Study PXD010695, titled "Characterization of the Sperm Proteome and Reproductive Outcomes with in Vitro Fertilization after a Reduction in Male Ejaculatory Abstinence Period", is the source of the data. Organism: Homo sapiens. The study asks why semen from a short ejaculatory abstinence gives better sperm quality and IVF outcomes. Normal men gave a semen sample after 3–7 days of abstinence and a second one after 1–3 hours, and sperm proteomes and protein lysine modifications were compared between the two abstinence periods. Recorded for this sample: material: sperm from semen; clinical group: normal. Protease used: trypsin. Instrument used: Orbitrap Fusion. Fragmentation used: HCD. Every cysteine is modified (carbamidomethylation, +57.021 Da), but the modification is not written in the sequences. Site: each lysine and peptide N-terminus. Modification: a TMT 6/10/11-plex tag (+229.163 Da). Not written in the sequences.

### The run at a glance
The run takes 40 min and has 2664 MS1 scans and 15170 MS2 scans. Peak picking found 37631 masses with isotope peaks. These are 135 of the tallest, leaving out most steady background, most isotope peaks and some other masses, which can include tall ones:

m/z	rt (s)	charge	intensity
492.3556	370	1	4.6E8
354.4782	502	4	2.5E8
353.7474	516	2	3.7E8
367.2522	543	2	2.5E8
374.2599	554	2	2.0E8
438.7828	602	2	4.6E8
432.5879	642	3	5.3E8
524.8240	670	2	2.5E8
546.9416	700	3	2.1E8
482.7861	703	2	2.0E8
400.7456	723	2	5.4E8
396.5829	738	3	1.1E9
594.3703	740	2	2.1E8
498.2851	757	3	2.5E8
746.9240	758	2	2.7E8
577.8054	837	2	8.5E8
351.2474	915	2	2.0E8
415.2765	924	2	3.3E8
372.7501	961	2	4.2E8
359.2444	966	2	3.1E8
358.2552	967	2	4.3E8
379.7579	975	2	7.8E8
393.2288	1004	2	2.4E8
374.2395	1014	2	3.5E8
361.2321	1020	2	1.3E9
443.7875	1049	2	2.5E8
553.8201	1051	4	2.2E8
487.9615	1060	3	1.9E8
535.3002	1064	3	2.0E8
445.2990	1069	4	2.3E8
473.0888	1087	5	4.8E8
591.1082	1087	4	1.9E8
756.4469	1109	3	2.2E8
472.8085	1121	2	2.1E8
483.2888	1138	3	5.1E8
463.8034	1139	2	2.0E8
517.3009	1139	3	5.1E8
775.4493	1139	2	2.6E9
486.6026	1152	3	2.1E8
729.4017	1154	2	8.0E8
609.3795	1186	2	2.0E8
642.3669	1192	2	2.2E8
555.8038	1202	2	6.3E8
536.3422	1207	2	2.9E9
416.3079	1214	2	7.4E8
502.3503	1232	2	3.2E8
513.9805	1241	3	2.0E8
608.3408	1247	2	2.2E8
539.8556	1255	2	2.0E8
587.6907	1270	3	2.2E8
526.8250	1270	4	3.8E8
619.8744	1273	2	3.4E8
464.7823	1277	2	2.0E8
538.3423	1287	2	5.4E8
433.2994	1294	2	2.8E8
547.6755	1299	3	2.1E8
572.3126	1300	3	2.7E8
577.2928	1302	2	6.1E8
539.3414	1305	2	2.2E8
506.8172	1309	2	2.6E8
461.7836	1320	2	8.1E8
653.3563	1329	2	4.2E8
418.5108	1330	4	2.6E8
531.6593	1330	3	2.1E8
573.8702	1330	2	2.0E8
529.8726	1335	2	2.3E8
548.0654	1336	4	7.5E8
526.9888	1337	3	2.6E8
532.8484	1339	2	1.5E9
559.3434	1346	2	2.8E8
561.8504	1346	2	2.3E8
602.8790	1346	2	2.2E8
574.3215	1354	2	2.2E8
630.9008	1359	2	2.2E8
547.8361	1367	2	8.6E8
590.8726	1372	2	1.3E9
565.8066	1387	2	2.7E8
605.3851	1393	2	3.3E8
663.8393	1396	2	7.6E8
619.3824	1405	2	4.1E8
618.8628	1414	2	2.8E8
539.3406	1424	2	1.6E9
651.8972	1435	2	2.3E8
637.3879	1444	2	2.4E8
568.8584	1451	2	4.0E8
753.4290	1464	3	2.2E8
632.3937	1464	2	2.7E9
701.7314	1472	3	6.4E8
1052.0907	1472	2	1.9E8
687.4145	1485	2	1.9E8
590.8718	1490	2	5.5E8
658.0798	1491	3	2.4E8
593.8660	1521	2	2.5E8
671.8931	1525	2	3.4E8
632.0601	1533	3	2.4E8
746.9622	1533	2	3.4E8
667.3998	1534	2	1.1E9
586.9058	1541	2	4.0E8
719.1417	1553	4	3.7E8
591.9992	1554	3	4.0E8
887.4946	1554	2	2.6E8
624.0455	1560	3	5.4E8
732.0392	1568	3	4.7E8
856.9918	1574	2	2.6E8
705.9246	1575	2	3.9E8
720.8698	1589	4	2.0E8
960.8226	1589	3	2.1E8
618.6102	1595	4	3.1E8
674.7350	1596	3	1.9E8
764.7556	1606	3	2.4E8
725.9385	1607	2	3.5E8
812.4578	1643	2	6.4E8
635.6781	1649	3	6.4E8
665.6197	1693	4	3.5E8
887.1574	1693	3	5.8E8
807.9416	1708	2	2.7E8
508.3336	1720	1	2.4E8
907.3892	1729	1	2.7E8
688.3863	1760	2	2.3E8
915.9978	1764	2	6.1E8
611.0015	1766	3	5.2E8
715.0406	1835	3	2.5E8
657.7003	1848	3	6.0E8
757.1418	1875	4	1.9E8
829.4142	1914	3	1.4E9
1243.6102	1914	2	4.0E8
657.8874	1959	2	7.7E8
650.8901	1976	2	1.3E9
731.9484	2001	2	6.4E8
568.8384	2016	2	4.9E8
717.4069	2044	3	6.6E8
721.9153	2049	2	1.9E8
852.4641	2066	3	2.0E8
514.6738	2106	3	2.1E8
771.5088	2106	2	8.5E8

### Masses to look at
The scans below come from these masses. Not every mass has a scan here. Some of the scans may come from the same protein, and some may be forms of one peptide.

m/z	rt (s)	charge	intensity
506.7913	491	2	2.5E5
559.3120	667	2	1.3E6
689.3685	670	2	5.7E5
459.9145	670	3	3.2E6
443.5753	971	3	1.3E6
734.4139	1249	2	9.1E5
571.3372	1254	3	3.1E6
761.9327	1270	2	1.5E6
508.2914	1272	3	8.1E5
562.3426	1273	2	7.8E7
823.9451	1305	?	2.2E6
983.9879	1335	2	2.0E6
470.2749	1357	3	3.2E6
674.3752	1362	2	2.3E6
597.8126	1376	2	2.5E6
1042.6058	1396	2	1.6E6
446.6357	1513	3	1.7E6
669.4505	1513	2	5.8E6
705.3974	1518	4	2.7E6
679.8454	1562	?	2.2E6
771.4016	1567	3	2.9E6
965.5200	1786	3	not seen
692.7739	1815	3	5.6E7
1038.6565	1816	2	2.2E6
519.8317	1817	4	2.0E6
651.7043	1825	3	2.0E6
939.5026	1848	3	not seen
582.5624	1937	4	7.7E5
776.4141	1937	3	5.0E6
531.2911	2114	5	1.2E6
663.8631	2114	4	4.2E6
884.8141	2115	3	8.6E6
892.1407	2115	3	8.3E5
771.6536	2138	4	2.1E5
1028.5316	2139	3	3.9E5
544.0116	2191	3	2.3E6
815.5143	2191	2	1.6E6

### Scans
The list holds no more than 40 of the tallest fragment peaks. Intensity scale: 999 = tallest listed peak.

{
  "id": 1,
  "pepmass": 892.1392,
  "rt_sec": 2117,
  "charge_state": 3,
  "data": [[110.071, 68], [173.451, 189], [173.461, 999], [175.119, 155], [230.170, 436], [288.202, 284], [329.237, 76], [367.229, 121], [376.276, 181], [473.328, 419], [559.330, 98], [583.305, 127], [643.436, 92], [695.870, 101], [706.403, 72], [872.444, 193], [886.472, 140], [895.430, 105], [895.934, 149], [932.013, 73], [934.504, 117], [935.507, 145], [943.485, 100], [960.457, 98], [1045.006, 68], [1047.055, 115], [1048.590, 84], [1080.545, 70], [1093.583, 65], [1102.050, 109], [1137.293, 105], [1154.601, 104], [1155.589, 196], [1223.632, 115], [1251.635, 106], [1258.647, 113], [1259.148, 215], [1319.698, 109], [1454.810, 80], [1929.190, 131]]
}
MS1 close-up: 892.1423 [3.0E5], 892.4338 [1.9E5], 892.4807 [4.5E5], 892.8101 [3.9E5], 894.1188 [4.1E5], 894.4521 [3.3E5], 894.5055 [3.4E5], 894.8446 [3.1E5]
Best match: HTDNVIQWLNAMDEIGLPK plus a sodium ion in place of a proton (+21.982 Da), site not determined - possible, 40% / VFTTQELVQAFTHAPATLEADR - unlikely, 15%
Different peptides fit this precursor.
From: Ras GTPase-activating-like protein IQGAP1 (IQGAP1, P46940), if the peptide is right
Ions assigned (best match):
| m/z | ion |
|---|---|
| 110.071 | immonium H |
| 230.170 | whole tag |
| 367.229 | b1 |
| 376.276 | y1 |
| 473.328 | y2 |
| 583.305 | b3 |
| 643.436 | y4 |
| 886.472 | parent-NH3+++ |
| 895.430 | b13++ |
| 895.934 | b13++ isotope |
| 1045.006 | b16++ |
| 1154.601 | y18++ |
| 1223.632 | b8 |
| 1319.698 | b9-NH3 |

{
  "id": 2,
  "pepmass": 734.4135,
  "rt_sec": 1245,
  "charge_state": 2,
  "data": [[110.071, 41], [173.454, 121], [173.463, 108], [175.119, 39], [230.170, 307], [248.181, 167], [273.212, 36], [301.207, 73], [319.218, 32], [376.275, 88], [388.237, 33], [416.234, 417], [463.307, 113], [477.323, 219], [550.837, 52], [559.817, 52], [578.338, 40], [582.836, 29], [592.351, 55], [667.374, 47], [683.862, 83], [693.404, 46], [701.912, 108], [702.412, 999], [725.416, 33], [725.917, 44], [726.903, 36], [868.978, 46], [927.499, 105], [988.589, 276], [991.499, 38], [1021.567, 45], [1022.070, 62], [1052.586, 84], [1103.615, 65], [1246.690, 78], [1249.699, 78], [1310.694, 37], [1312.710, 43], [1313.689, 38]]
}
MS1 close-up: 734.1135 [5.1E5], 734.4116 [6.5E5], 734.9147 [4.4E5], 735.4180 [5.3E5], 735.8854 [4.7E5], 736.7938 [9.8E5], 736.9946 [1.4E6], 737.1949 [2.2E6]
Best match: AN(deam)SM(ox)LLDTK - confident, 99%
From: Tektin-2 (TEKT2, Q9UIF3)
Ions assigned:
| m/z | ion |
|---|---|
| 230.170 | whole tag |
| 273.212 | a1 |
| 301.207 | b1 |
| 376.275 | y1 |
| 388.237 | a2 |
| 416.234 | b2 |
| 477.323 | y2 |
| 592.351 | y3 |
| 702.412 | parent-CH4SO++ |
| 927.499 | b7-CH4SO |
| 988.589 | y7-CH4SO |
| 991.499 | b7 |
| 1052.586 | y7 |
| 1103.615 | y8-CH4SO |

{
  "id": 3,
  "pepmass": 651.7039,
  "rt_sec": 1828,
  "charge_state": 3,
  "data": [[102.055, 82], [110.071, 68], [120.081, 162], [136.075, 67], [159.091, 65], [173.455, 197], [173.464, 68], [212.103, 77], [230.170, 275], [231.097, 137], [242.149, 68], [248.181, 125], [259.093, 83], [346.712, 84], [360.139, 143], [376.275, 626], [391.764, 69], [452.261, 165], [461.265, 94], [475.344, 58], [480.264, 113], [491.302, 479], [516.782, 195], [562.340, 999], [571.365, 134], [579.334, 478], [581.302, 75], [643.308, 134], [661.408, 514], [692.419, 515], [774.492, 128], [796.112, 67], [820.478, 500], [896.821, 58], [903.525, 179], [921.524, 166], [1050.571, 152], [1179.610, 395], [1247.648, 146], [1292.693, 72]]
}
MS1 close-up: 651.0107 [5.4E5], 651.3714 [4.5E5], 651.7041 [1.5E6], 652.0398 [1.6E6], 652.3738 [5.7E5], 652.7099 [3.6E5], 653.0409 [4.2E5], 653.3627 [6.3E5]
Best match: no peptide assigned

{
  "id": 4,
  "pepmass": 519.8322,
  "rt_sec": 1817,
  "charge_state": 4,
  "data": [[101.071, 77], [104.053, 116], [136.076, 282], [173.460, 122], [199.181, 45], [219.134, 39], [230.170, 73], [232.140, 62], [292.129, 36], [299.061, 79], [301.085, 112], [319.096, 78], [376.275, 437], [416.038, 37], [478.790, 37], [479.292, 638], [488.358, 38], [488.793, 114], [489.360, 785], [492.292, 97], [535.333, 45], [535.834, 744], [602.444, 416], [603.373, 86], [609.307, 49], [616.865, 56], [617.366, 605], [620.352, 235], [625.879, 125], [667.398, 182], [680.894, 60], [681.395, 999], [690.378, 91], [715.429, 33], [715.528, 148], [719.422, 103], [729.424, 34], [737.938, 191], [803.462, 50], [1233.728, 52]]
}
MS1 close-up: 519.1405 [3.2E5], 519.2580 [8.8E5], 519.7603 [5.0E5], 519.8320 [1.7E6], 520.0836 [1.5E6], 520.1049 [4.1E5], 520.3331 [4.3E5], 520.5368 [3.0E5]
Best match: KAPSDLYQIILK - confident, 99%
From: Calpain-1 catalytic subunit (CAPN1, P07384)
Ions assigned:
| m/z | ion |
|---|---|
| 101.071 | immonium Q |
| 136.076 | immonium Y |
| 230.170 | whole tag |
| 292.129 | internal-YQ |
| 376.275 | y1 |
| 479.292 | b5++ |
| 489.360 | y2 |
| 535.834 | b6++ |
| 602.444 | y3 |
| 617.366 | b7++ |
| 681.395 | b8++ |
| 715.528 | y4 |
| 729.424 | b9-NH3++ |
| 737.938 | b9++ |
| 1233.728 | b7 |

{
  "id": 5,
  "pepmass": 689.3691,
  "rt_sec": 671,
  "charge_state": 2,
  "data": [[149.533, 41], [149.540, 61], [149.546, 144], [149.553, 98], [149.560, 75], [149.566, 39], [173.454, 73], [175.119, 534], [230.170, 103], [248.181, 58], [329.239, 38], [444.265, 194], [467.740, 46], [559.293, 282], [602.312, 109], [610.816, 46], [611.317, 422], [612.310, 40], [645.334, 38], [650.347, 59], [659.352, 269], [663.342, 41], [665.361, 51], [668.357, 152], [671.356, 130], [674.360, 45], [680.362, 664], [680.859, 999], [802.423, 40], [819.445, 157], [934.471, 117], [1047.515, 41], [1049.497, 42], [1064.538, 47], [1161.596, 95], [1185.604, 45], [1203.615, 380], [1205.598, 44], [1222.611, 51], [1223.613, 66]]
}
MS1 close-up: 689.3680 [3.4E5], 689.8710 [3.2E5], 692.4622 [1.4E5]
Best match: VDDSSGSIGRR - confident, 99%
From: Glycine--tRNA ligase (GARS1, P41250)
Ions assigned:
| m/z | ion |
|---|---|
| 175.119 | y1 |
| 230.170 | whole tag |
| 329.239 | b1 |
| 444.265 | b2 |
| 467.740 | y9++ |
| 559.293 | b3 |
| 602.312 | b10++ |
| 680.362 | parent-H2O++ |
| 680.859 | parent-NH3++ |
| 802.423 | y8-NH3 |
| 819.445 | y8 |
| 934.471 | y9 |
| 1047.515 | b9 |
| 1049.497 | y10 |
| 1185.604 | b10-H2O |
| 1203.615 | b10 |

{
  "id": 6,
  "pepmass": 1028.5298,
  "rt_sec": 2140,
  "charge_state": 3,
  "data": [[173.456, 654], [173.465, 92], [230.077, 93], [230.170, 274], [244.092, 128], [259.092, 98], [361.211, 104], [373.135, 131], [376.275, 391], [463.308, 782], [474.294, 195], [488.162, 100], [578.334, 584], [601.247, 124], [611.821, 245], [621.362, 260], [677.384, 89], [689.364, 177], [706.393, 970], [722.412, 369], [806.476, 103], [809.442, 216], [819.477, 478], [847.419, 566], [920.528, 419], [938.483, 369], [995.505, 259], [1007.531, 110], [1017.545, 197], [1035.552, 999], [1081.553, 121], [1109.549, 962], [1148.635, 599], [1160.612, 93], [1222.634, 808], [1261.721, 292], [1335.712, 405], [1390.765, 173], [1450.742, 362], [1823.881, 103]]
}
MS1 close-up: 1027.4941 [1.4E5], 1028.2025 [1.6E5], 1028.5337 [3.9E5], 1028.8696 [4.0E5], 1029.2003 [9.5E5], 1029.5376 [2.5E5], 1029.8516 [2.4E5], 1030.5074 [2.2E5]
Best match: MLFTSEGNILDNEELIDTLQDSK - probable, 90%
From: Dynein axonemal heavy chain 6 (DNAH6, Q9C0G6)
Ions assigned:
| m/z | ion |
|---|---|
| 230.077 | internal-DN |
| 230.170 | whole tag |
| 244.092 | internal-NE |
| 259.092 | internal-EE |
| 361.211 | b1 |
| 373.135 | internal-NEE |
| 376.275 | y1 |
| 463.308 | y2 |
| 474.294 | b2 |
| 488.162 | internal-DNEE |
| 578.334 | y3 |
| 621.362 | b3 |
| 689.364 | y4-NH3 |
| 706.393 | y4 |
| 722.412 | b4 |
| 809.442 | b5 |
| 819.477 | y5 |
| 920.528 | y6 |
| 938.483 | b6 |
| 995.505 | b7 |
| 1017.545 | y7-H2O |
| 1035.552 | y7 |
| 1081.553 | a8 |
| 1109.549 | b8 |
| 1148.635 | y8 |
| 1222.634 | b9 |
| 1261.721 | y9 |
| 1335.712 | b10 |
| 1390.765 | y10 |
| 1450.742 | b11 |

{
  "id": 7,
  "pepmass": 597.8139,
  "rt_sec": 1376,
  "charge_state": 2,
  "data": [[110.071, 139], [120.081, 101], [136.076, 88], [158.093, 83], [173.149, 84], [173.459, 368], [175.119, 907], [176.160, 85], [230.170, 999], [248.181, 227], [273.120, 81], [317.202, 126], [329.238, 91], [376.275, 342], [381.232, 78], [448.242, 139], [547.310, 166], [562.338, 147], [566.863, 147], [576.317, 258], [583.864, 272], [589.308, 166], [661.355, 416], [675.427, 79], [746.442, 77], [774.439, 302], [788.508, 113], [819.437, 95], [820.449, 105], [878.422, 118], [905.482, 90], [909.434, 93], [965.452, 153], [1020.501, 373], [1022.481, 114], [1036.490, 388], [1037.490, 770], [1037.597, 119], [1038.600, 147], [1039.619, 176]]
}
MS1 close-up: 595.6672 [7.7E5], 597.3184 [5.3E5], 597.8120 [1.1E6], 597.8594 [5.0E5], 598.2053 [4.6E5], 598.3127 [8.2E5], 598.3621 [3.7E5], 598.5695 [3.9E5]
Best match: SMVNLMDR - confident, 99%
From: Calpain-1 catalytic subunit (CAPN1, P07384)
Ions assigned:
| m/z | ion |
|---|---|
| 158.093 | y1-NH3 |
| 175.119 | y1 |
| 230.170 | whole tag |
| 273.120 | y2-NH3 |
| 317.202 | b1 |
| 448.242 | b2 |
| 547.310 | b3 |
| 661.355 | b4 |
| 746.442 | a5 |
| 774.439 | b5 |
| 878.422 | y7 |
| 905.482 | b6 |
| 1020.501 | b7 |

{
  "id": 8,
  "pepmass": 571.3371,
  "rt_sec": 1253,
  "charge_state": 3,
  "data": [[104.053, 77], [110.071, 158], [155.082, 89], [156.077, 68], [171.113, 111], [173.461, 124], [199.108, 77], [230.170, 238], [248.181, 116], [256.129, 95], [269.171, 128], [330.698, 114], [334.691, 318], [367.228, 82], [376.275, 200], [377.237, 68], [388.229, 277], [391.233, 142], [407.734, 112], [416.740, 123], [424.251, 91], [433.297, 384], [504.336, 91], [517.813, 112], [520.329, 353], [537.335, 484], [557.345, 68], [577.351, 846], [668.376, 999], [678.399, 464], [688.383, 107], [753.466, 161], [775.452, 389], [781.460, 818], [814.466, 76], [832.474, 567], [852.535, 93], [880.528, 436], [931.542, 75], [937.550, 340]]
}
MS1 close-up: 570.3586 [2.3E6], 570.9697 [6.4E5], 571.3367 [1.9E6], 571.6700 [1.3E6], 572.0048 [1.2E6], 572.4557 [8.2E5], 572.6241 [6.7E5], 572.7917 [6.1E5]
Best match: HGLMLVGPTGSGK - confident, 99%
From: Dynein axonemal heavy chain 1 (DNAH1, Q9P2D7)
Ions assigned:
| m/z | ion |
|---|---|
| 104.053 | immonium M |
| 110.071 | immonium H |
| 155.082 | internal-GP |
| 171.113 | internal-GL |
| 199.108 | internal-PT |
| 230.170 | whole tag |
| 256.129 | internal-GPT |
| 269.171 | b3++ |
| 330.698 | y5-H2O++ |
| 334.691 | b4++ |
| 367.228 | b1 |
| 376.275 | y1 |
| 388.229 | y6++ |
| 391.233 | b5++ |
| 407.734 | y7-H2O++ |
| 416.740 | y7++ |
| 424.251 | b2 |
| 433.297 | y2 |
| 520.329 | y3 |
| 537.335 | b3 |
| 577.351 | y4 |
| 668.376 | b4 |
| 678.399 | y5 |
| 753.466 | a5 |
| 775.452 | y6 |
| 781.460 | b5 |
| 814.466 | y7-H2O |
| 832.474 | y7 |
| 852.535 | a6 |
| 880.528 | b6 |
| 931.542 | y8 |
| 937.550 | b7 |

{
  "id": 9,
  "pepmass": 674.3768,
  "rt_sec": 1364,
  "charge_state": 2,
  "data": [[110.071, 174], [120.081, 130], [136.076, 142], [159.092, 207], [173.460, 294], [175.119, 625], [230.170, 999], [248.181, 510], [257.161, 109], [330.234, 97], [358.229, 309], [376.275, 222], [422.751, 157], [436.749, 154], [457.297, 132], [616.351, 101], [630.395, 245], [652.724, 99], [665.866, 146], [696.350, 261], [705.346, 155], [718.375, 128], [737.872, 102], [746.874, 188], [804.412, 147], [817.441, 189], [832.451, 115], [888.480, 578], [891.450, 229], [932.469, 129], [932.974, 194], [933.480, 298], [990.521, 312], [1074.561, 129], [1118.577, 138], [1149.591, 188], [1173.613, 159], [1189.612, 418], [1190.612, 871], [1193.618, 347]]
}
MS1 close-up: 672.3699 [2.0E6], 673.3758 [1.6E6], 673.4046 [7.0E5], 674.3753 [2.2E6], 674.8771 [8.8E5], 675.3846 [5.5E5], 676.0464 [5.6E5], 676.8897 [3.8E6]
Best match: QVTCVAWVR - confident, 99%
From: Periodic tryptophan protein 1 homolog (PWP1, Q13610)
Ions assigned:
| m/z | ion |
|---|---|
| 159.092 | immonium W |
| 175.119 | y1 |
| 230.170 | whole tag |
| 257.161 | y2-NH3 |
| 330.234 | a1 |
| 358.229 | b1 |
| 457.297 | b2 |
| 665.866 | parent-NH3++ |
| 718.375 | b4 |
| 817.441 | b5 |
| 888.480 | b6 |
| 891.450 | y7 |
| 990.521 | y8 |
| 1074.561 | b7 |

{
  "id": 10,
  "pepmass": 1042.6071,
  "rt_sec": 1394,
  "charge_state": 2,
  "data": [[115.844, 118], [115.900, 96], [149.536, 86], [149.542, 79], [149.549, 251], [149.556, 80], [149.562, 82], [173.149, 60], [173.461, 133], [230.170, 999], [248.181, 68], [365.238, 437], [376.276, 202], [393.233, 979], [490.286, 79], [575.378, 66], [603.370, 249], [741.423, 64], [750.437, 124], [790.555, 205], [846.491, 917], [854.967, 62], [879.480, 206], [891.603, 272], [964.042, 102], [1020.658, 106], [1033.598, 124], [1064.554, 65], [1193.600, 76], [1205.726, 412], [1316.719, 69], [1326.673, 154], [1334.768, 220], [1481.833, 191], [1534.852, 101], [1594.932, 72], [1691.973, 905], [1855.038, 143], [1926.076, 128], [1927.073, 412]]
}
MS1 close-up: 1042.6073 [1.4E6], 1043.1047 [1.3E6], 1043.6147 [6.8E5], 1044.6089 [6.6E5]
Best match: YPLFEGQETGKK - confident, 99%
From: Glycine--tRNA ligase (GARS1, P41250)
Ions assigned:
| m/z | ion |
|---|---|
| 230.170 | whole tag |
| 365.238 | a1 |
| 376.276 | y1 |
| 393.233 | b1 |
| 490.286 | b2 |
| 575.378 | a3 |
| 603.370 | b3 |
| 741.423 | y9++ |
| 750.437 | b4 |
| 790.555 | y3 |
| 846.491 | y11++ |
| 854.967 | b11++ |
| 879.480 | b5 |
| 891.603 | y4 |
| 1033.598 | parent-H2O++ |
| 1064.554 | b7 |
| 1193.600 | b8 |
| 1205.726 | y7 |
| 1334.768 | y8 |
| 1481.833 | y9 |
| 1594.932 | y10 |
| 1691.973 | y11 |

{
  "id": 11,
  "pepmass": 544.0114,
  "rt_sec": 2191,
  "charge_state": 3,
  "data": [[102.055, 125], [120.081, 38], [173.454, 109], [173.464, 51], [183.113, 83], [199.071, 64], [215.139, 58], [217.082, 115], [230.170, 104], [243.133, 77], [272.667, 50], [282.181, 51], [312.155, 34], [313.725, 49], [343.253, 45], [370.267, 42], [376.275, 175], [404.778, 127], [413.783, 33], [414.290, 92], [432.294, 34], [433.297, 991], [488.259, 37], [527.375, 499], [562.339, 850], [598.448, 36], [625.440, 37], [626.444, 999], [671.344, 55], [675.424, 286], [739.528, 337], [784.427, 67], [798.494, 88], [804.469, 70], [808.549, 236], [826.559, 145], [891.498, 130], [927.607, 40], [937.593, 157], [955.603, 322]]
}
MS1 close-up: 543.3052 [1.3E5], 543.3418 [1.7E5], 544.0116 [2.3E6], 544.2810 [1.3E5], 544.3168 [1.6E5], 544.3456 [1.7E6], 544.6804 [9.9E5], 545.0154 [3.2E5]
Best match: LALVISELEGK - confident, 99%
From: Tripartite motif-containing protein 26 (TRIM26, Q12899)
Ions assigned:
| m/z | ion |
|---|---|
| 102.055 | immonium E |
| 199.071 | internal-SE-H2O |
| 215.139 | internal-EL-CO |
| 217.082 | internal-SE |
| 230.170 | whole tag |
| 243.133 | internal-EL |
| 272.667 | y3-H2O++ |
| 343.253 | b1 |
| 376.275 | y1 |
| 414.290 | b2 |
| 433.297 | y2 |
| 527.375 | b3 |
| 562.339 | y3 |
| 598.448 | a4 |
| 626.444 | b4 |
| 675.424 | y4 |
| 739.528 | b5 |
| 804.469 | y5 |
| 808.549 | b6-H2O |
| 826.559 | b6 |
| 891.498 | y6 |
| 927.607 | a7 |
| 937.593 | b7-H2O |
| 955.603 | b7 |

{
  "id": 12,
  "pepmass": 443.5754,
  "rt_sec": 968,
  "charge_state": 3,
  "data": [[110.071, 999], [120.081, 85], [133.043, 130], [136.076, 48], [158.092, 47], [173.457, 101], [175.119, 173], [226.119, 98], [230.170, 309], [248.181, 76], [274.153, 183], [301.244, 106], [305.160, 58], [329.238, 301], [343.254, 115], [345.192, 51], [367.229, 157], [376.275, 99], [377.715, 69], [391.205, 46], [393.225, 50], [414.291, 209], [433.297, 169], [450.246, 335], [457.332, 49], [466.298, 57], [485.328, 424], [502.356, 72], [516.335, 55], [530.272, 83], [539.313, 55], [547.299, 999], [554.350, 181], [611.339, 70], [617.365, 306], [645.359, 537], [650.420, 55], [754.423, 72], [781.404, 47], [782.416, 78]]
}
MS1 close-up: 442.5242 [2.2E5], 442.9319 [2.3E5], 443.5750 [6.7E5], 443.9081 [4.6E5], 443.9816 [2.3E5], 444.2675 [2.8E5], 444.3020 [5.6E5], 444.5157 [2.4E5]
Best match: LAACHPGAFR - confident, 99%
From: RasGAP-activating-like protein 1 (RASAL1, O95294)
Ions assigned:
| m/z | ion |
|---|---|
| 110.071 | immonium H |
| 120.081 | immonium F |
| 133.043 | immonium C(cam) |
| 158.092 | y1-NH3 |
| 175.119 | y1 |
| 226.119 | internal-PGA |
| 230.170 | whole tag |
| 274.153 | y5++ |
| 305.160 | y2-NH3 |
| 343.254 | b1 |
| 393.225 | y3 |
| 414.291 | b2 |
| 450.246 | y4 |
| 457.332 | a3 |
| 485.328 | b3 |
| 530.272 | y5-NH3 |
| 547.299 | y5 |
| 617.365 | a4 |
| 645.359 | b4 |
| 754.423 | a5 |
| 782.416 | b5 |

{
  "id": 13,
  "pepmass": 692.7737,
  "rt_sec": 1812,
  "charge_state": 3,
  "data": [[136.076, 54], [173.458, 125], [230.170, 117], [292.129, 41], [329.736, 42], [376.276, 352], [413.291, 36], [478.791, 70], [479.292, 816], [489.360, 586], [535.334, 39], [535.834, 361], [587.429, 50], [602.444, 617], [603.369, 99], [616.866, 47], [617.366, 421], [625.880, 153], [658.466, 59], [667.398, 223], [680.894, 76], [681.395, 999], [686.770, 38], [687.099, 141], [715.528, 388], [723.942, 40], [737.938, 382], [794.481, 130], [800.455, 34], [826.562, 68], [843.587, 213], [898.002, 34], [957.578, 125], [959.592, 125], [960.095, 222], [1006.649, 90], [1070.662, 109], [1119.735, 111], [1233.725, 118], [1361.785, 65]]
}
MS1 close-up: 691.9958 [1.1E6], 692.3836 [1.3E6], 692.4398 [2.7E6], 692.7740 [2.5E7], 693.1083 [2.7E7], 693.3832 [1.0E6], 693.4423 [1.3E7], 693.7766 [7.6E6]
The same neutral mass as scan 4, in a different charge state and at about the same time. The peaks in common include that scan's b7, b7++, b8++, b9++, y1, y2, y3 and y4.
Best match: KAPSDLYQIILK - confident, 99%
From: Calpain-1 catalytic subunit (CAPN1, P07384)
Ions assigned:
| m/z | ion |
|---|---|
| 136.076 | immonium Y |
| 230.170 | whole tag |
| 292.129 | internal-YQ |
| 329.736 | b2++ |
| 376.276 | y1 |
| 479.292 | b5++ |
| 489.360 | y2 |
| 535.834 | b6++ |
| 587.429 | b1 |
| 602.444 | y3 |
| 617.366 | b7++ |
| 658.466 | b2 |
| 681.395 | b8++ |
| 686.770 | parent-H2O+++ |
| 687.099 | parent-NH3+++ |
| 715.528 | y4 |
| 737.938 | b9++ |
| 794.481 | b10++ |
| 826.562 | y5-NH3 |
| 843.587 | y5 |
| 957.578 | b5 |
| 1006.649 | y6 |
| 1070.662 | b6 |
| 1119.735 | y7 |
| 1233.725 | b7 |
| 1361.785 | b8 |

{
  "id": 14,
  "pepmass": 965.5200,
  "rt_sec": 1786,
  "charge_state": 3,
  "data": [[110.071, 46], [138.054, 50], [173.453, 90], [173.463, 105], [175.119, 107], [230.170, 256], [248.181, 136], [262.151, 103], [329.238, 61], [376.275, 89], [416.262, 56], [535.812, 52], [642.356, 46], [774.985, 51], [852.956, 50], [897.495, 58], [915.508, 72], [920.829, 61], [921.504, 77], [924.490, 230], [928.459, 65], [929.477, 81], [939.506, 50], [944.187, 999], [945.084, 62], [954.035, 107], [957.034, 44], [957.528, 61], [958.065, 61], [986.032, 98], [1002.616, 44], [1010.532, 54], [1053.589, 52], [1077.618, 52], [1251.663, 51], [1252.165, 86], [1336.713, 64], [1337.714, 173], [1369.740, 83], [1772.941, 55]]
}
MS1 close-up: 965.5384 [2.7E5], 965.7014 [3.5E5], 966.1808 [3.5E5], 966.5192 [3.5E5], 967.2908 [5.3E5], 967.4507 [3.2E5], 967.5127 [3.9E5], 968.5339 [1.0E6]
Best match: VQQELSRPGMLEM(ox)LLPGQPEAVAR - likely, 65% / VQQELSRPGM(ox)LEMLLPGQPEAVAR - unlikely, 25%
The peaks do not settle the modification site.
From: Glutathione synthetase (GSS, P48637)
Ions assigned (best match):
| m/z | ion |
|---|---|
| 175.119 | y1 |
| 230.170 | whole tag |
| 329.238 | b1 |
| 416.262 | y4 |
| 535.812 | b7++ |
| 642.356 | y6 |
| 897.495 | b6-NH3 |
| 924.490 | y9 |
| 944.187 | parent-CH4SO+++ |
| 986.032 | b15++ |
| 1053.589 | b7-NH3 |
| 1337.714 | b10-H2O |

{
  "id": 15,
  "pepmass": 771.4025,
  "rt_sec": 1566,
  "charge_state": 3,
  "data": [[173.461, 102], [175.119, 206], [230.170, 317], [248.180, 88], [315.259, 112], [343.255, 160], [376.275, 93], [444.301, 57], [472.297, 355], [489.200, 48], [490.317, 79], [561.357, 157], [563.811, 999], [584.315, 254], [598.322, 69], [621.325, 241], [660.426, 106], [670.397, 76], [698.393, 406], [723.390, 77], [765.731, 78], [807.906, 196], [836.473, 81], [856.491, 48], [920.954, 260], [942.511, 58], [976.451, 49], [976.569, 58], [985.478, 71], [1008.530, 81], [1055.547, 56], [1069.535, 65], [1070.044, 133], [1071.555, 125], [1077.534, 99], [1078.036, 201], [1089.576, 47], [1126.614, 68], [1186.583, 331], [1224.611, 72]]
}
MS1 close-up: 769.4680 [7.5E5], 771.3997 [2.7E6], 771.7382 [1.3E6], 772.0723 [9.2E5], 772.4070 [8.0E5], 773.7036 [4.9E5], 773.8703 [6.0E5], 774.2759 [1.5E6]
Best match: IEPEPFEN(deam)CLLRPGSPAR - probable, 90%
From: Glutathione synthetase (GSS, P48637)
Ions assigned:
| m/z | ion |
|---|---|
| 175.119 | y1 |
| 230.170 | whole tag |
| 315.259 | a1 |
| 343.255 | b1 |
| 444.301 | a2 |
| 472.297 | b2 |
| 489.200 | internal-PFEN(deam) |
| 563.811 | y10++ |
| 584.315 | y6 |
| 621.325 | y11++ |
| 670.397 | a4 |
| 698.393 | b4 |
| 723.390 | y7-NH3 |
| 765.731 | parent-NH3+++ |
| 807.906 | y14++ |
| 836.473 | y8-NH3 |
| 920.954 | y16++ |
| 942.511 | b6 |
| 985.478 | y17++ |
| 1069.535 | b17++ |
| 1070.044 | b17++ isotope |
| 1071.555 | b7 |
| 1126.614 | y10 |
| 1186.583 | b8 |
| 1224.611 | y11-NH3 |

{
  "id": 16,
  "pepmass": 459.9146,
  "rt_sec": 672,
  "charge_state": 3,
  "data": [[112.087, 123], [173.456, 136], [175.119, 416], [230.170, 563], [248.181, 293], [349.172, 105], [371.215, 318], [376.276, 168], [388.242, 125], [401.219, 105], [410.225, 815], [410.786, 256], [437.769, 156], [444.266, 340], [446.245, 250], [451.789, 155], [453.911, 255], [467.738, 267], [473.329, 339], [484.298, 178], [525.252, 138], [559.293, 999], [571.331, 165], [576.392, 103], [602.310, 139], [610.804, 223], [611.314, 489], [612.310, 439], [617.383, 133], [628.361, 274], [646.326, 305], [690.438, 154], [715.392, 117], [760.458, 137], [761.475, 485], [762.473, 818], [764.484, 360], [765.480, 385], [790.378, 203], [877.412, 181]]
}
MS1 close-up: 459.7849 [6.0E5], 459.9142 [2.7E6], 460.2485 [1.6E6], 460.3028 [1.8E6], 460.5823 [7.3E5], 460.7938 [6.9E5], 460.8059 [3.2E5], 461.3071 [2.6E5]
Same neutral mass as scan 5, at another charge and at about the same time. Recurring here: scan 5's b2, b3, b10++, y1 and y9++.
Best match: VDDSSGSIGRR - confident, 99%
From: Glycine--tRNA ligase (GARS1, P41250)
Ions assigned:
| m/z | ion |
|---|---|
| 112.087 | immonium R-NH3 |
| 175.119 | y1 |
| 230.170 | whole tag |
| 371.215 | y3-NH3 |
| 388.242 | y3 |
| 401.219 | y8-H2O++ |
| 410.225 | y8++ |
| 444.266 | b2 |
| 453.911 | parent-H2O+++ |
| 467.738 | y9++ |
| 484.298 | y4-NH3 |
| 525.252 | y10++ |
| 559.293 | b3 |
| 571.331 | y5-NH3 |
| 602.310 | b10++ |
| 646.326 | b4 |
| 790.378 | b6 |
| 877.412 | b7 |

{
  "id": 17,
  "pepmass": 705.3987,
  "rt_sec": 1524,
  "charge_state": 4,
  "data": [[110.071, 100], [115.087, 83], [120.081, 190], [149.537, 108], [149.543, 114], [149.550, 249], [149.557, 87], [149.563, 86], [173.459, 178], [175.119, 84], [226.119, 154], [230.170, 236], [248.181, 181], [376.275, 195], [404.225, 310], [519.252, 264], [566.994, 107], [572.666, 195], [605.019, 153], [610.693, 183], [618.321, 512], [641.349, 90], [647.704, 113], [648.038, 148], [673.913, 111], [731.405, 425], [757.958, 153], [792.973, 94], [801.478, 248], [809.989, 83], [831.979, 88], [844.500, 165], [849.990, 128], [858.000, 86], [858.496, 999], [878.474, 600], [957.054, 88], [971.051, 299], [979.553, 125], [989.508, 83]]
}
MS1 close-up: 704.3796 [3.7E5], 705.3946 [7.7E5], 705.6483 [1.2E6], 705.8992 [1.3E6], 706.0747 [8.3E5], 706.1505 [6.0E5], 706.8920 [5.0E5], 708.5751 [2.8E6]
Best match: W(diox)KRPTELLSNPQFIVDGATR - likely, 80%
From: Calpain-1 catalytic subunit (CAPN1, P07384), if the peptide is right
Ions assigned:
| m/z | ion |
|---|---|
| 120.081 | immonium F |
| 175.119 | y1 |
| 226.119 | internal-PQ |
| 230.170 | whole tag |
| 404.225 | y4 |
| 519.252 | y5 |
| 572.666 | b10+++ |
| 605.019 | b11+++ |
| 618.321 | y6 |
| 641.349 | internal-PTELLS |
| 647.704 | b12+++ |
| 648.038 | b12+++ isotope |
| 731.405 | y7 |
| 757.958 | b8++ |
| 801.478 | b9++ |
| 849.990 | b10-NH3++ |
| 858.496 | b10++ |
| 878.474 | y8 |
| 971.051 | b12++ |
| 989.508 | y9-NH3 |

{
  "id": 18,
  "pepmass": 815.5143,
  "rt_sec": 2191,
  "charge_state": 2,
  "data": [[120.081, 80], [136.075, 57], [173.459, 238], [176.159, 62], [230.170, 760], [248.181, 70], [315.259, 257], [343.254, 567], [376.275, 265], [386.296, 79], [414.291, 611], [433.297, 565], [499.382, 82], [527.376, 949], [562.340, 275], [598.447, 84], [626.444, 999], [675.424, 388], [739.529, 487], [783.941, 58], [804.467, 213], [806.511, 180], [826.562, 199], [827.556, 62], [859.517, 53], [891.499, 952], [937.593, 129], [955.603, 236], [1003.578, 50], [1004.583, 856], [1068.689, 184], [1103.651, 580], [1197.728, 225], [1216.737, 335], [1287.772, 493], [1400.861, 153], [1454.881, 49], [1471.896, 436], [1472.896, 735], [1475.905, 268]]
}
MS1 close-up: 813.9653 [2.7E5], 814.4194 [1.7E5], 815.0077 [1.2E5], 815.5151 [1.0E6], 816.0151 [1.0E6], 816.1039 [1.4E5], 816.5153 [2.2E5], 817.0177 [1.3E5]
The same neutral mass as scan 11, at another charge and at about the same time. Recurring here: that scan's b6, b7, y1, y2, y3, y4, y5 and y6.
Best match: LALVISELEGK - confident, 99%
From: Tripartite motif-containing protein 26 (TRIM26, Q12899)
Ions assigned:
| m/z | ion |
|---|---|
| 230.170 | whole tag |
| 315.259 | a1 |
| 343.254 | b1 |
| 376.275 | y1 |
| 386.296 | a2 |
| 414.291 | b2 |
| 433.297 | y2 |
| 499.382 | a3 |
| 527.376 | b3 |
| 562.340 | y3 |
| 598.447 | a4 |
| 626.444 | b4 |
| 675.424 | y4 |
| 739.529 | b5 |
| 804.467 | y5 |
| 806.511 | parent-H2O++ |
| 826.562 | b6 |
| 891.499 | y6 |
| 937.593 | b7-H2O |
| 955.603 | b7 |
| 1004.583 | y7 |
| 1068.689 | b8 |
| 1103.651 | y8 |
| 1197.728 | b9 |
| 1216.737 | y9 |
| 1287.772 | y10 |

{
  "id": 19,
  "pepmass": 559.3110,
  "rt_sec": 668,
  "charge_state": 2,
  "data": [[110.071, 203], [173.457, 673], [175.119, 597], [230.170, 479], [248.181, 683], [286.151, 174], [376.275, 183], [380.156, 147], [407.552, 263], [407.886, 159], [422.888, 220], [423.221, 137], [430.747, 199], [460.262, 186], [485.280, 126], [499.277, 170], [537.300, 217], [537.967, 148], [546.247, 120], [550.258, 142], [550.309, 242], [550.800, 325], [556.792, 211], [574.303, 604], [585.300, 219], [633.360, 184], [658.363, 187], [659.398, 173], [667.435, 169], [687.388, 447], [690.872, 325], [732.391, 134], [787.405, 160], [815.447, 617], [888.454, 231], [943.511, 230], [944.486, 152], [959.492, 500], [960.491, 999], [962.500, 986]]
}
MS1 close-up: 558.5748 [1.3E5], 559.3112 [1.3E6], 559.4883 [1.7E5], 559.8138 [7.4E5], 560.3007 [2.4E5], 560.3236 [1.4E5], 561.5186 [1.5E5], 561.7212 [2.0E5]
Best match: TENLQQR - confident, 99%
From: Dynein axonemal heavy chain 6 (DNAH6, Q9C0G6)
Ions assigned:
| m/z | ion |
|---|---|
| 175.119 | y1 |
| 230.170 | whole tag |
| 286.151 | y2-NH3 |
| 460.262 | b2 |
| 550.309 | parent-H2O++ |
| 550.800 | parent-NH3++ |
| 574.303 | b3 |
| 658.363 | y5 |
| 687.388 | b4 |
| 787.405 | y6 |
| 815.447 | b5 |
| 943.511 | b6 |

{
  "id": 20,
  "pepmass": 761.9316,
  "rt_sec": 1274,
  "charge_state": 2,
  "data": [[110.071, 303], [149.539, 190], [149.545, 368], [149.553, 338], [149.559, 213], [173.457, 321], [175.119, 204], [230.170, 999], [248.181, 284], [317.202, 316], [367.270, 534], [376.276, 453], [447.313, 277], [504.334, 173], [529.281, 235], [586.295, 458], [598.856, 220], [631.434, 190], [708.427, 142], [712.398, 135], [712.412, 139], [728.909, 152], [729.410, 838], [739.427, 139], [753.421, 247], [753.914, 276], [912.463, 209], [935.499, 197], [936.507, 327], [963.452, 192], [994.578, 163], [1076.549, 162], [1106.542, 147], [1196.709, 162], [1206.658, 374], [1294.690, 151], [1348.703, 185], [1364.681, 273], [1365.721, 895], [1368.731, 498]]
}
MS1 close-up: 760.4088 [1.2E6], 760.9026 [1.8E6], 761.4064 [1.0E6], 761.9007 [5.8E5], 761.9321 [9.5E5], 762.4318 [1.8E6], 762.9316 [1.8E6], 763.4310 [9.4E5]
Best match: SPDEAYAIAK - confident, 99%
From: Succinate--CoA ligase [ADP-forming] subunit beta, mitochondrial (SUCLA2, Q9P2R7)
Ions assigned:
| m/z | ion |
|---|---|
| 230.170 | whole tag |
| 317.202 | b1 |
| 376.276 | y1 |
| 447.313 | y2 |
| 529.281 | b3 |
| 631.434 | y4 |
| 753.421 | parent-NH3++ |
| 994.578 | y7 |
| 1076.549 | b8 |
| 1206.658 | y9 |

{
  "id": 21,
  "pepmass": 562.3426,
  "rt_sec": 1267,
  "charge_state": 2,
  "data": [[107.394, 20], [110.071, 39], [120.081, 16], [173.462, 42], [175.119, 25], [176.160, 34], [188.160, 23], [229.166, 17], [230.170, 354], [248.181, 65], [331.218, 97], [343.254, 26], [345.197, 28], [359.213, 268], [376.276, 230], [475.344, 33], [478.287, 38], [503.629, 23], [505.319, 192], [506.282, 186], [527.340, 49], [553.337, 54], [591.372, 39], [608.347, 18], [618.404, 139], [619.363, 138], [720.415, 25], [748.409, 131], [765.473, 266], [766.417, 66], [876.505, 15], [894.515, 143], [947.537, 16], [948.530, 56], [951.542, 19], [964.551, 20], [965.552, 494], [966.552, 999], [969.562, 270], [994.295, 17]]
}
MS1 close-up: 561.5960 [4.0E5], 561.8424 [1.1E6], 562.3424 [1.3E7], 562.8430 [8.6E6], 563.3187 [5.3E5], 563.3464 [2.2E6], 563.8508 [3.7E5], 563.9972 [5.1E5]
Best match: unidentified

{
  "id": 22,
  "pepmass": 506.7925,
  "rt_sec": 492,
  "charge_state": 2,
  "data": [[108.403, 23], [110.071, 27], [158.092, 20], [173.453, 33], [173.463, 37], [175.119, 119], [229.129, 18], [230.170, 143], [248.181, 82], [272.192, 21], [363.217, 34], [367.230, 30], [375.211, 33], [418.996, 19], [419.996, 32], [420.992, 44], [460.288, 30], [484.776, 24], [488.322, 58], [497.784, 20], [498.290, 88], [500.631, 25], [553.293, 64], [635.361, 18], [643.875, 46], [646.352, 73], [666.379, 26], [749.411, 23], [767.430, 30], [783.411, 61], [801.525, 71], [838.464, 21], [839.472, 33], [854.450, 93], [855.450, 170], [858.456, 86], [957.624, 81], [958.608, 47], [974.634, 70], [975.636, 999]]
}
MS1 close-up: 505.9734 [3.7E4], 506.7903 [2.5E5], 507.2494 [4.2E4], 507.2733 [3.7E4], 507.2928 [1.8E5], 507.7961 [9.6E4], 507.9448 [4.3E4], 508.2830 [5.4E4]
Best match: HGELTAR - confident, 98%
From: G-protein-signaling modulator 1 (GPSM1, Q86YR5)
Ions assigned:
| m/z | ion |
|---|---|
| 110.071 | immonium H |
| 158.092 | y1-NH3 |
| 175.119 | y1 |
| 229.129 | y2-NH3 |
| 230.170 | whole tag |
| 367.230 | b1 |
| 375.211 | b5-H2O++ |
| 460.288 | y4 |
| 497.784 | parent-H2O++ |
| 553.293 | b3 |
| 646.352 | y6 |
| 666.379 | b4 |
| 749.411 | b5-H2O |
| 767.430 | b5 |
| 838.464 | b6 |

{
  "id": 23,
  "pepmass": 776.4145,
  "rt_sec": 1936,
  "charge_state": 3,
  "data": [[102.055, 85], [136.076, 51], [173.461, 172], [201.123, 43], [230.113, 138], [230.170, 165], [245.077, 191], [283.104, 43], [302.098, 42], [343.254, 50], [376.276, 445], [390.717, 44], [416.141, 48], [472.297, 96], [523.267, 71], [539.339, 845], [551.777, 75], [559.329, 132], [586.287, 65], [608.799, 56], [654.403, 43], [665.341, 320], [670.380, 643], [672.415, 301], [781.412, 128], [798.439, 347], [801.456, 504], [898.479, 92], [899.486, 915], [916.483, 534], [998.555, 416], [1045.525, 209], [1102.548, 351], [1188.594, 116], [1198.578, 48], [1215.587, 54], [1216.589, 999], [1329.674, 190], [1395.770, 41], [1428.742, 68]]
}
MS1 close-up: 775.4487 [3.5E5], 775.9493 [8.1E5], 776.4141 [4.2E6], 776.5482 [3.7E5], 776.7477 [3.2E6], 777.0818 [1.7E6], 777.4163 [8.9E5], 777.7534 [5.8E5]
Best match: IESLEDEGNIVTQMYK - confident, 99%
From: Dynein axonemal heavy chain 6 (DNAH6, Q9C0G6)
Ions assigned:
| m/z | ion |
|---|---|
| 102.055 | immonium E |
| 136.076 | immonium Y |
| 201.123 | internal-SL |
| 230.113 | internal-TQ |
| 230.170 | whole tag |
| 245.077 | internal-ED |
| 302.098 | internal-DEG |
| 343.254 | b1 |
| 376.276 | y1 |
| 416.141 | internal-DEGN |
| 472.297 | b2 |
| 539.339 | y2 |
| 559.329 | b3 |
| 654.403 | b4-H2O |
| 670.380 | y3 |
| 672.415 | b4 |
| 781.412 | y4-NH3 |
| 798.439 | y4 |
| 801.456 | b5 |
| 898.479 | b6-H2O |
| 899.486 | y5 |
| 916.483 | b6 |
| 998.555 | y6 |
| 1045.525 | b7 |
| 1102.548 | b8 |
| 1188.594 | a9 |
| 1198.578 | b9-H2O |
| 1216.589 | b9 |
| 1329.674 | b10 |
| 1428.742 | b11 |

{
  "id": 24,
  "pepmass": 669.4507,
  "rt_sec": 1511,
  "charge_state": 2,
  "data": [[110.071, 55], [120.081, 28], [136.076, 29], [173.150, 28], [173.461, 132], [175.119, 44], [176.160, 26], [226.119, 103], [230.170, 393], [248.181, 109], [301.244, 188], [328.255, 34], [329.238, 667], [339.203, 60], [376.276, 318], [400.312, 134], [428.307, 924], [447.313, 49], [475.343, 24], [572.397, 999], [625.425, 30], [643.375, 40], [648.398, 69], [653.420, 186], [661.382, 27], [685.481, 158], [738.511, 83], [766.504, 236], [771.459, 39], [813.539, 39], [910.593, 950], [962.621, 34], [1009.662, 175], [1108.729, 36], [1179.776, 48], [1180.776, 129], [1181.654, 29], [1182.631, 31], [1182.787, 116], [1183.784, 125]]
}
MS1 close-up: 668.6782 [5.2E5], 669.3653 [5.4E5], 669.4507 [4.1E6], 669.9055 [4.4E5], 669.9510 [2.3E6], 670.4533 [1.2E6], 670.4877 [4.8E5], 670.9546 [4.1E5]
Best match: VVPQIPVK - confident, 99%
From: N-acetylglucosamine-6-phosphate deacetylase (AMDHD2, Q9Y303)
Ions assigned:
| m/z | ion |
|---|---|
| 226.119 | internal-PQ |
| 230.170 | whole tag |
| 301.244 | a1 |
| 329.238 | b1 |
| 339.203 | internal-PQI |
| 376.276 | y1 |
| 400.312 | a2 |
| 428.307 | b2 |
| 475.343 | y2 |
| 572.397 | y3 |
| 625.425 | a4 |
| 653.420 | b4 |
| 685.481 | y4 |
| 738.511 | a5 |
| 766.504 | b5 |
| 813.539 | y5 |
| 910.593 | y6 |
| 962.621 | b7 |
| 1009.662 | y7 |

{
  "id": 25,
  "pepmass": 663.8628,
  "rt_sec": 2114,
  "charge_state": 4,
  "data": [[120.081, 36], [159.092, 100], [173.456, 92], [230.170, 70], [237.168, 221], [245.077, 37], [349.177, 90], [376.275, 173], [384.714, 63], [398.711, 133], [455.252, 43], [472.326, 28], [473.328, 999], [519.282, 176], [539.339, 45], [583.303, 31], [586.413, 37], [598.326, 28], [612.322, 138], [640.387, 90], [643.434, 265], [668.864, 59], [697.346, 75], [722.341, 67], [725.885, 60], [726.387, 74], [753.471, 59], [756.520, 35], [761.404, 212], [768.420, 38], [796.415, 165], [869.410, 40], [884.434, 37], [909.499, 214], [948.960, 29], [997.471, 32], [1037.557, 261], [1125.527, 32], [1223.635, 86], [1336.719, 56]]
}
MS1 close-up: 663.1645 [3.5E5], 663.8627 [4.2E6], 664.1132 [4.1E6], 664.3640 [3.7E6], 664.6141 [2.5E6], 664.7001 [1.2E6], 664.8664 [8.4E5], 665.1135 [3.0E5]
Best match: HTDNVIQWLNAMDEIGLPK - confident, 99%
From: Ras GTPase-activating-like protein IQGAP1 (IQGAP1, P46940)
Ions assigned:
| m/z | ion |
|---|---|
| 159.092 | immonium W |
| 230.170 | whole tag |
| 237.168 | y2++ |
| 245.077 | internal-DE |
| 349.177 | b4++ |
| 376.275 | y1 |
| 398.711 | b5++ |
| 455.252 | b6++ |
| 473.328 | y2 |
| 519.282 | b7++ |
| 583.303 | b3 |
| 586.413 | y3 |
| 612.322 | b8++ |
| 643.434 | y4 |
| 668.864 | b9++ |
| 697.346 | b4 |
| 725.885 | b10++ |
| 726.387 | b10++ isotope |
| 756.520 | y5 |
| 761.404 | b11++ |
| 768.420 | a5 |
| 796.415 | b5 |
| 884.434 | b13++ |
| 909.499 | b6 |
| 948.960 | b14++ |
| 1037.557 | b7 |
| 1223.635 | b8 |
| 1336.719 | b9 |
Likely co-fragmented peptide: MMETFQQLITYK/3 at m/z 664.36, with y2 539.339, y3 640.387, b4 722.341, y4 753.471, b5 869.410, b6 997.471, b7 1125.527

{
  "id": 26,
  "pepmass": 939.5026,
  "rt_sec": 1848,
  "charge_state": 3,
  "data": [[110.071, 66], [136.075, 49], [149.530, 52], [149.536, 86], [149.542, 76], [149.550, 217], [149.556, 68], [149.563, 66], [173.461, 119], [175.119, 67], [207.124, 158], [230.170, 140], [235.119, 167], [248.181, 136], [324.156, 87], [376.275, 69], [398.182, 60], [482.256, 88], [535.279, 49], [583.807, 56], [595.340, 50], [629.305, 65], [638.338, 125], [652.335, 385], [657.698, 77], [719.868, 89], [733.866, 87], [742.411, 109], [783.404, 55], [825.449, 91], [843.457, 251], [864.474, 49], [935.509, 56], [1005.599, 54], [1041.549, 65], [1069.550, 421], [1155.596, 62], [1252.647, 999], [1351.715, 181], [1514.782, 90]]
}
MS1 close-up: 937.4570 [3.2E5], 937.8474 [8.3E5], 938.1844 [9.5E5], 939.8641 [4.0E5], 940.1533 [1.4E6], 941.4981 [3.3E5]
Best match: not identified

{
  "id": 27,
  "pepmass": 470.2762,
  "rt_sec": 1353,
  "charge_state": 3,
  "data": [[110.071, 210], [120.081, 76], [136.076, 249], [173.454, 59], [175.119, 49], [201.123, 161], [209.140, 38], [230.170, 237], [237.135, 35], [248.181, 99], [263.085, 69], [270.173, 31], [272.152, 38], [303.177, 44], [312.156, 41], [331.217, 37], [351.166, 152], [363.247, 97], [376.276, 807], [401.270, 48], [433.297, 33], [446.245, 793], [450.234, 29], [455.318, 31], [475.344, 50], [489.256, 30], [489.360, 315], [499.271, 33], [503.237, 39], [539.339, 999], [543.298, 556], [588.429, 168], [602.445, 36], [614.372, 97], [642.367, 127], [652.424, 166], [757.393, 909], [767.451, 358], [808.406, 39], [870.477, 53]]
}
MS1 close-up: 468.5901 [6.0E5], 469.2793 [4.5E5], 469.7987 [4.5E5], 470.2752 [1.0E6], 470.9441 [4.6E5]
Best match: TDPVDIYK - confident, 99%
From: Ras GTPase-activating-like protein IQGAP1 (IQGAP1, P46940)
Ions assigned:
| m/z | ion |
|---|---|
| 136.076 | immonium Y |
| 230.170 | whole tag |
| 270.173 | y2++ |
| 312.156 | internal-DPV |
| 331.217 | b1 |
| 376.276 | y1 |
| 446.245 | b2 |
| 539.339 | y2 |
| 543.298 | b3 |
| 614.372 | a4 |
| 642.367 | b4 |
| 652.424 | y3 |
| 757.393 | b5 |
| 767.451 | y4 |
| 870.477 | b6 |

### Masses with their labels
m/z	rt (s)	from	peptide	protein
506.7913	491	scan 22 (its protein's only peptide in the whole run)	HGELTAR	GPSM1 (rests on one peptide)
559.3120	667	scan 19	TENLQQR	DNAH6
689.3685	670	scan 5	VDDSSGSIGRR	GARS1
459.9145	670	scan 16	VDDSSGSIGRR	GARS1
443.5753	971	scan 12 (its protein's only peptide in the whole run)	LAACHPGAFR	RASAL1 (rests on one peptide)
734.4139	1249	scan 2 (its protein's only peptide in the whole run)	AN(deam)SM(ox)LLDTK	TEKT2 (rests on one peptide)
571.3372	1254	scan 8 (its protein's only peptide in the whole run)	HGLMLVGPTGSGK	DNAH1 (rests on one peptide)
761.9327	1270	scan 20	SPDEAYAIAK	SUCLA2
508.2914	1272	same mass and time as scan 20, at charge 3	SPDEAYAIAK	SUCLA2
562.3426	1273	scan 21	unknown	-
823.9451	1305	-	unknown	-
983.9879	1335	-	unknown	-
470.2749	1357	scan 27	TDPVDIYK	IQGAP1
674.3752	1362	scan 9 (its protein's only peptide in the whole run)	QVTCVAWVR	PWP1 (rests on one peptide)
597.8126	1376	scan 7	SMVNLMDR	CAPN1
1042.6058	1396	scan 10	YPLFEGQETGKK	GARS1
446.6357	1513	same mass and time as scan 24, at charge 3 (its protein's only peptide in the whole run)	VVPQIPVK	AMDHD2 (rests on one peptide)
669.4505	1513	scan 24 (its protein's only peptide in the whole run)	VVPQIPVK	AMDHD2 (rests on one peptide)
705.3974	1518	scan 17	W(diox)KRPTELLSNPQFIVDGATR (uncertain)	CAPN1, if the peptide is right
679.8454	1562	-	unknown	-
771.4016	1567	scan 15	IEPEPFEN(deam)CLLRPGSPAR	GSS
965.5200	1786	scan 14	VQQELSRPGMLEM(ox)LLPGQPEAVAR (site uncertain)	GSS
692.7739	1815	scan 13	KAPSDLYQIILK	CAPN1
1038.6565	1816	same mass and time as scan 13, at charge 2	KAPSDLYQIILK	CAPN1
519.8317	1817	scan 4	KAPSDLYQIILK	CAPN1
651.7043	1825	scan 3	unknown	-
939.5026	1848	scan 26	unknown	-
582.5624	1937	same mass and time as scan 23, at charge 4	IESLEDEGNIVTQMYK	DNAH6
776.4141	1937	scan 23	IESLEDEGNIVTQMYK	DNAH6
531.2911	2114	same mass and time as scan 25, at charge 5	HTDNVIQWLNAMDEIGLPK	IQGAP1
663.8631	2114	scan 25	HTDNVIQWLNAMDEIGLPK	IQGAP1
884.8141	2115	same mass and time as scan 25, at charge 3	HTDNVIQWLNAMDEIGLPK	IQGAP1
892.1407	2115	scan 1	HTDNVIQWLNAMDEIGLPK and a sodium ion in place of a proton (+21.982 Da), position not fixed by the fragments (only a guess)	IQGAP1, if the peptide is right
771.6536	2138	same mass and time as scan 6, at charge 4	MLFTSEGNILDNEELIDTLQDSK	DNAH6
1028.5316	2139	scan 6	MLFTSEGNILDNEELIDTLQDSK	DNAH6
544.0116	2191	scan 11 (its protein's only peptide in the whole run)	LALVISELEGK	TRIM26 (rests on one peptide)
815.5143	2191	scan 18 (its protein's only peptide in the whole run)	LALVISELEGK	TRIM26 (rests on one peptide)

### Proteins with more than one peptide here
- Scans 4, 7 and 13: 2 peptides of Calpain-1 catalytic subunit (CAPN1, P07384). These scans cover residues 229-240 and 592-599 of its 714 residues. Scan 17 may belong here too.
- Scans 5, 10 and 16: 2 peptides of Glycine--tRNA ligase (GARS1, P41250). These scans cover residues 647-657 and 723-734 of its 739 residues.
- Scans 6, 19 and 23: 3 peptides of Dynein axonemal heavy chain 6 (DNAH6, Q9C0G6). These scans cover residues 744-759, 3242-3264 and 3336-3342 of its 4158 residues.
- Scans 14 and 15: 2 peptides of Glutathione synthetase (GSS, P48637). These scans cover residues 307-330 and 401-418 of its 474 residues.
- Scans 25 and 27: 2 peptides of Ras GTPase-activating-like protein IQGAP1 (IQGAP1, P46940). These scans cover residues 112-130 and 1089-1096 of its 1657 residues. Scan 1 may belong here too.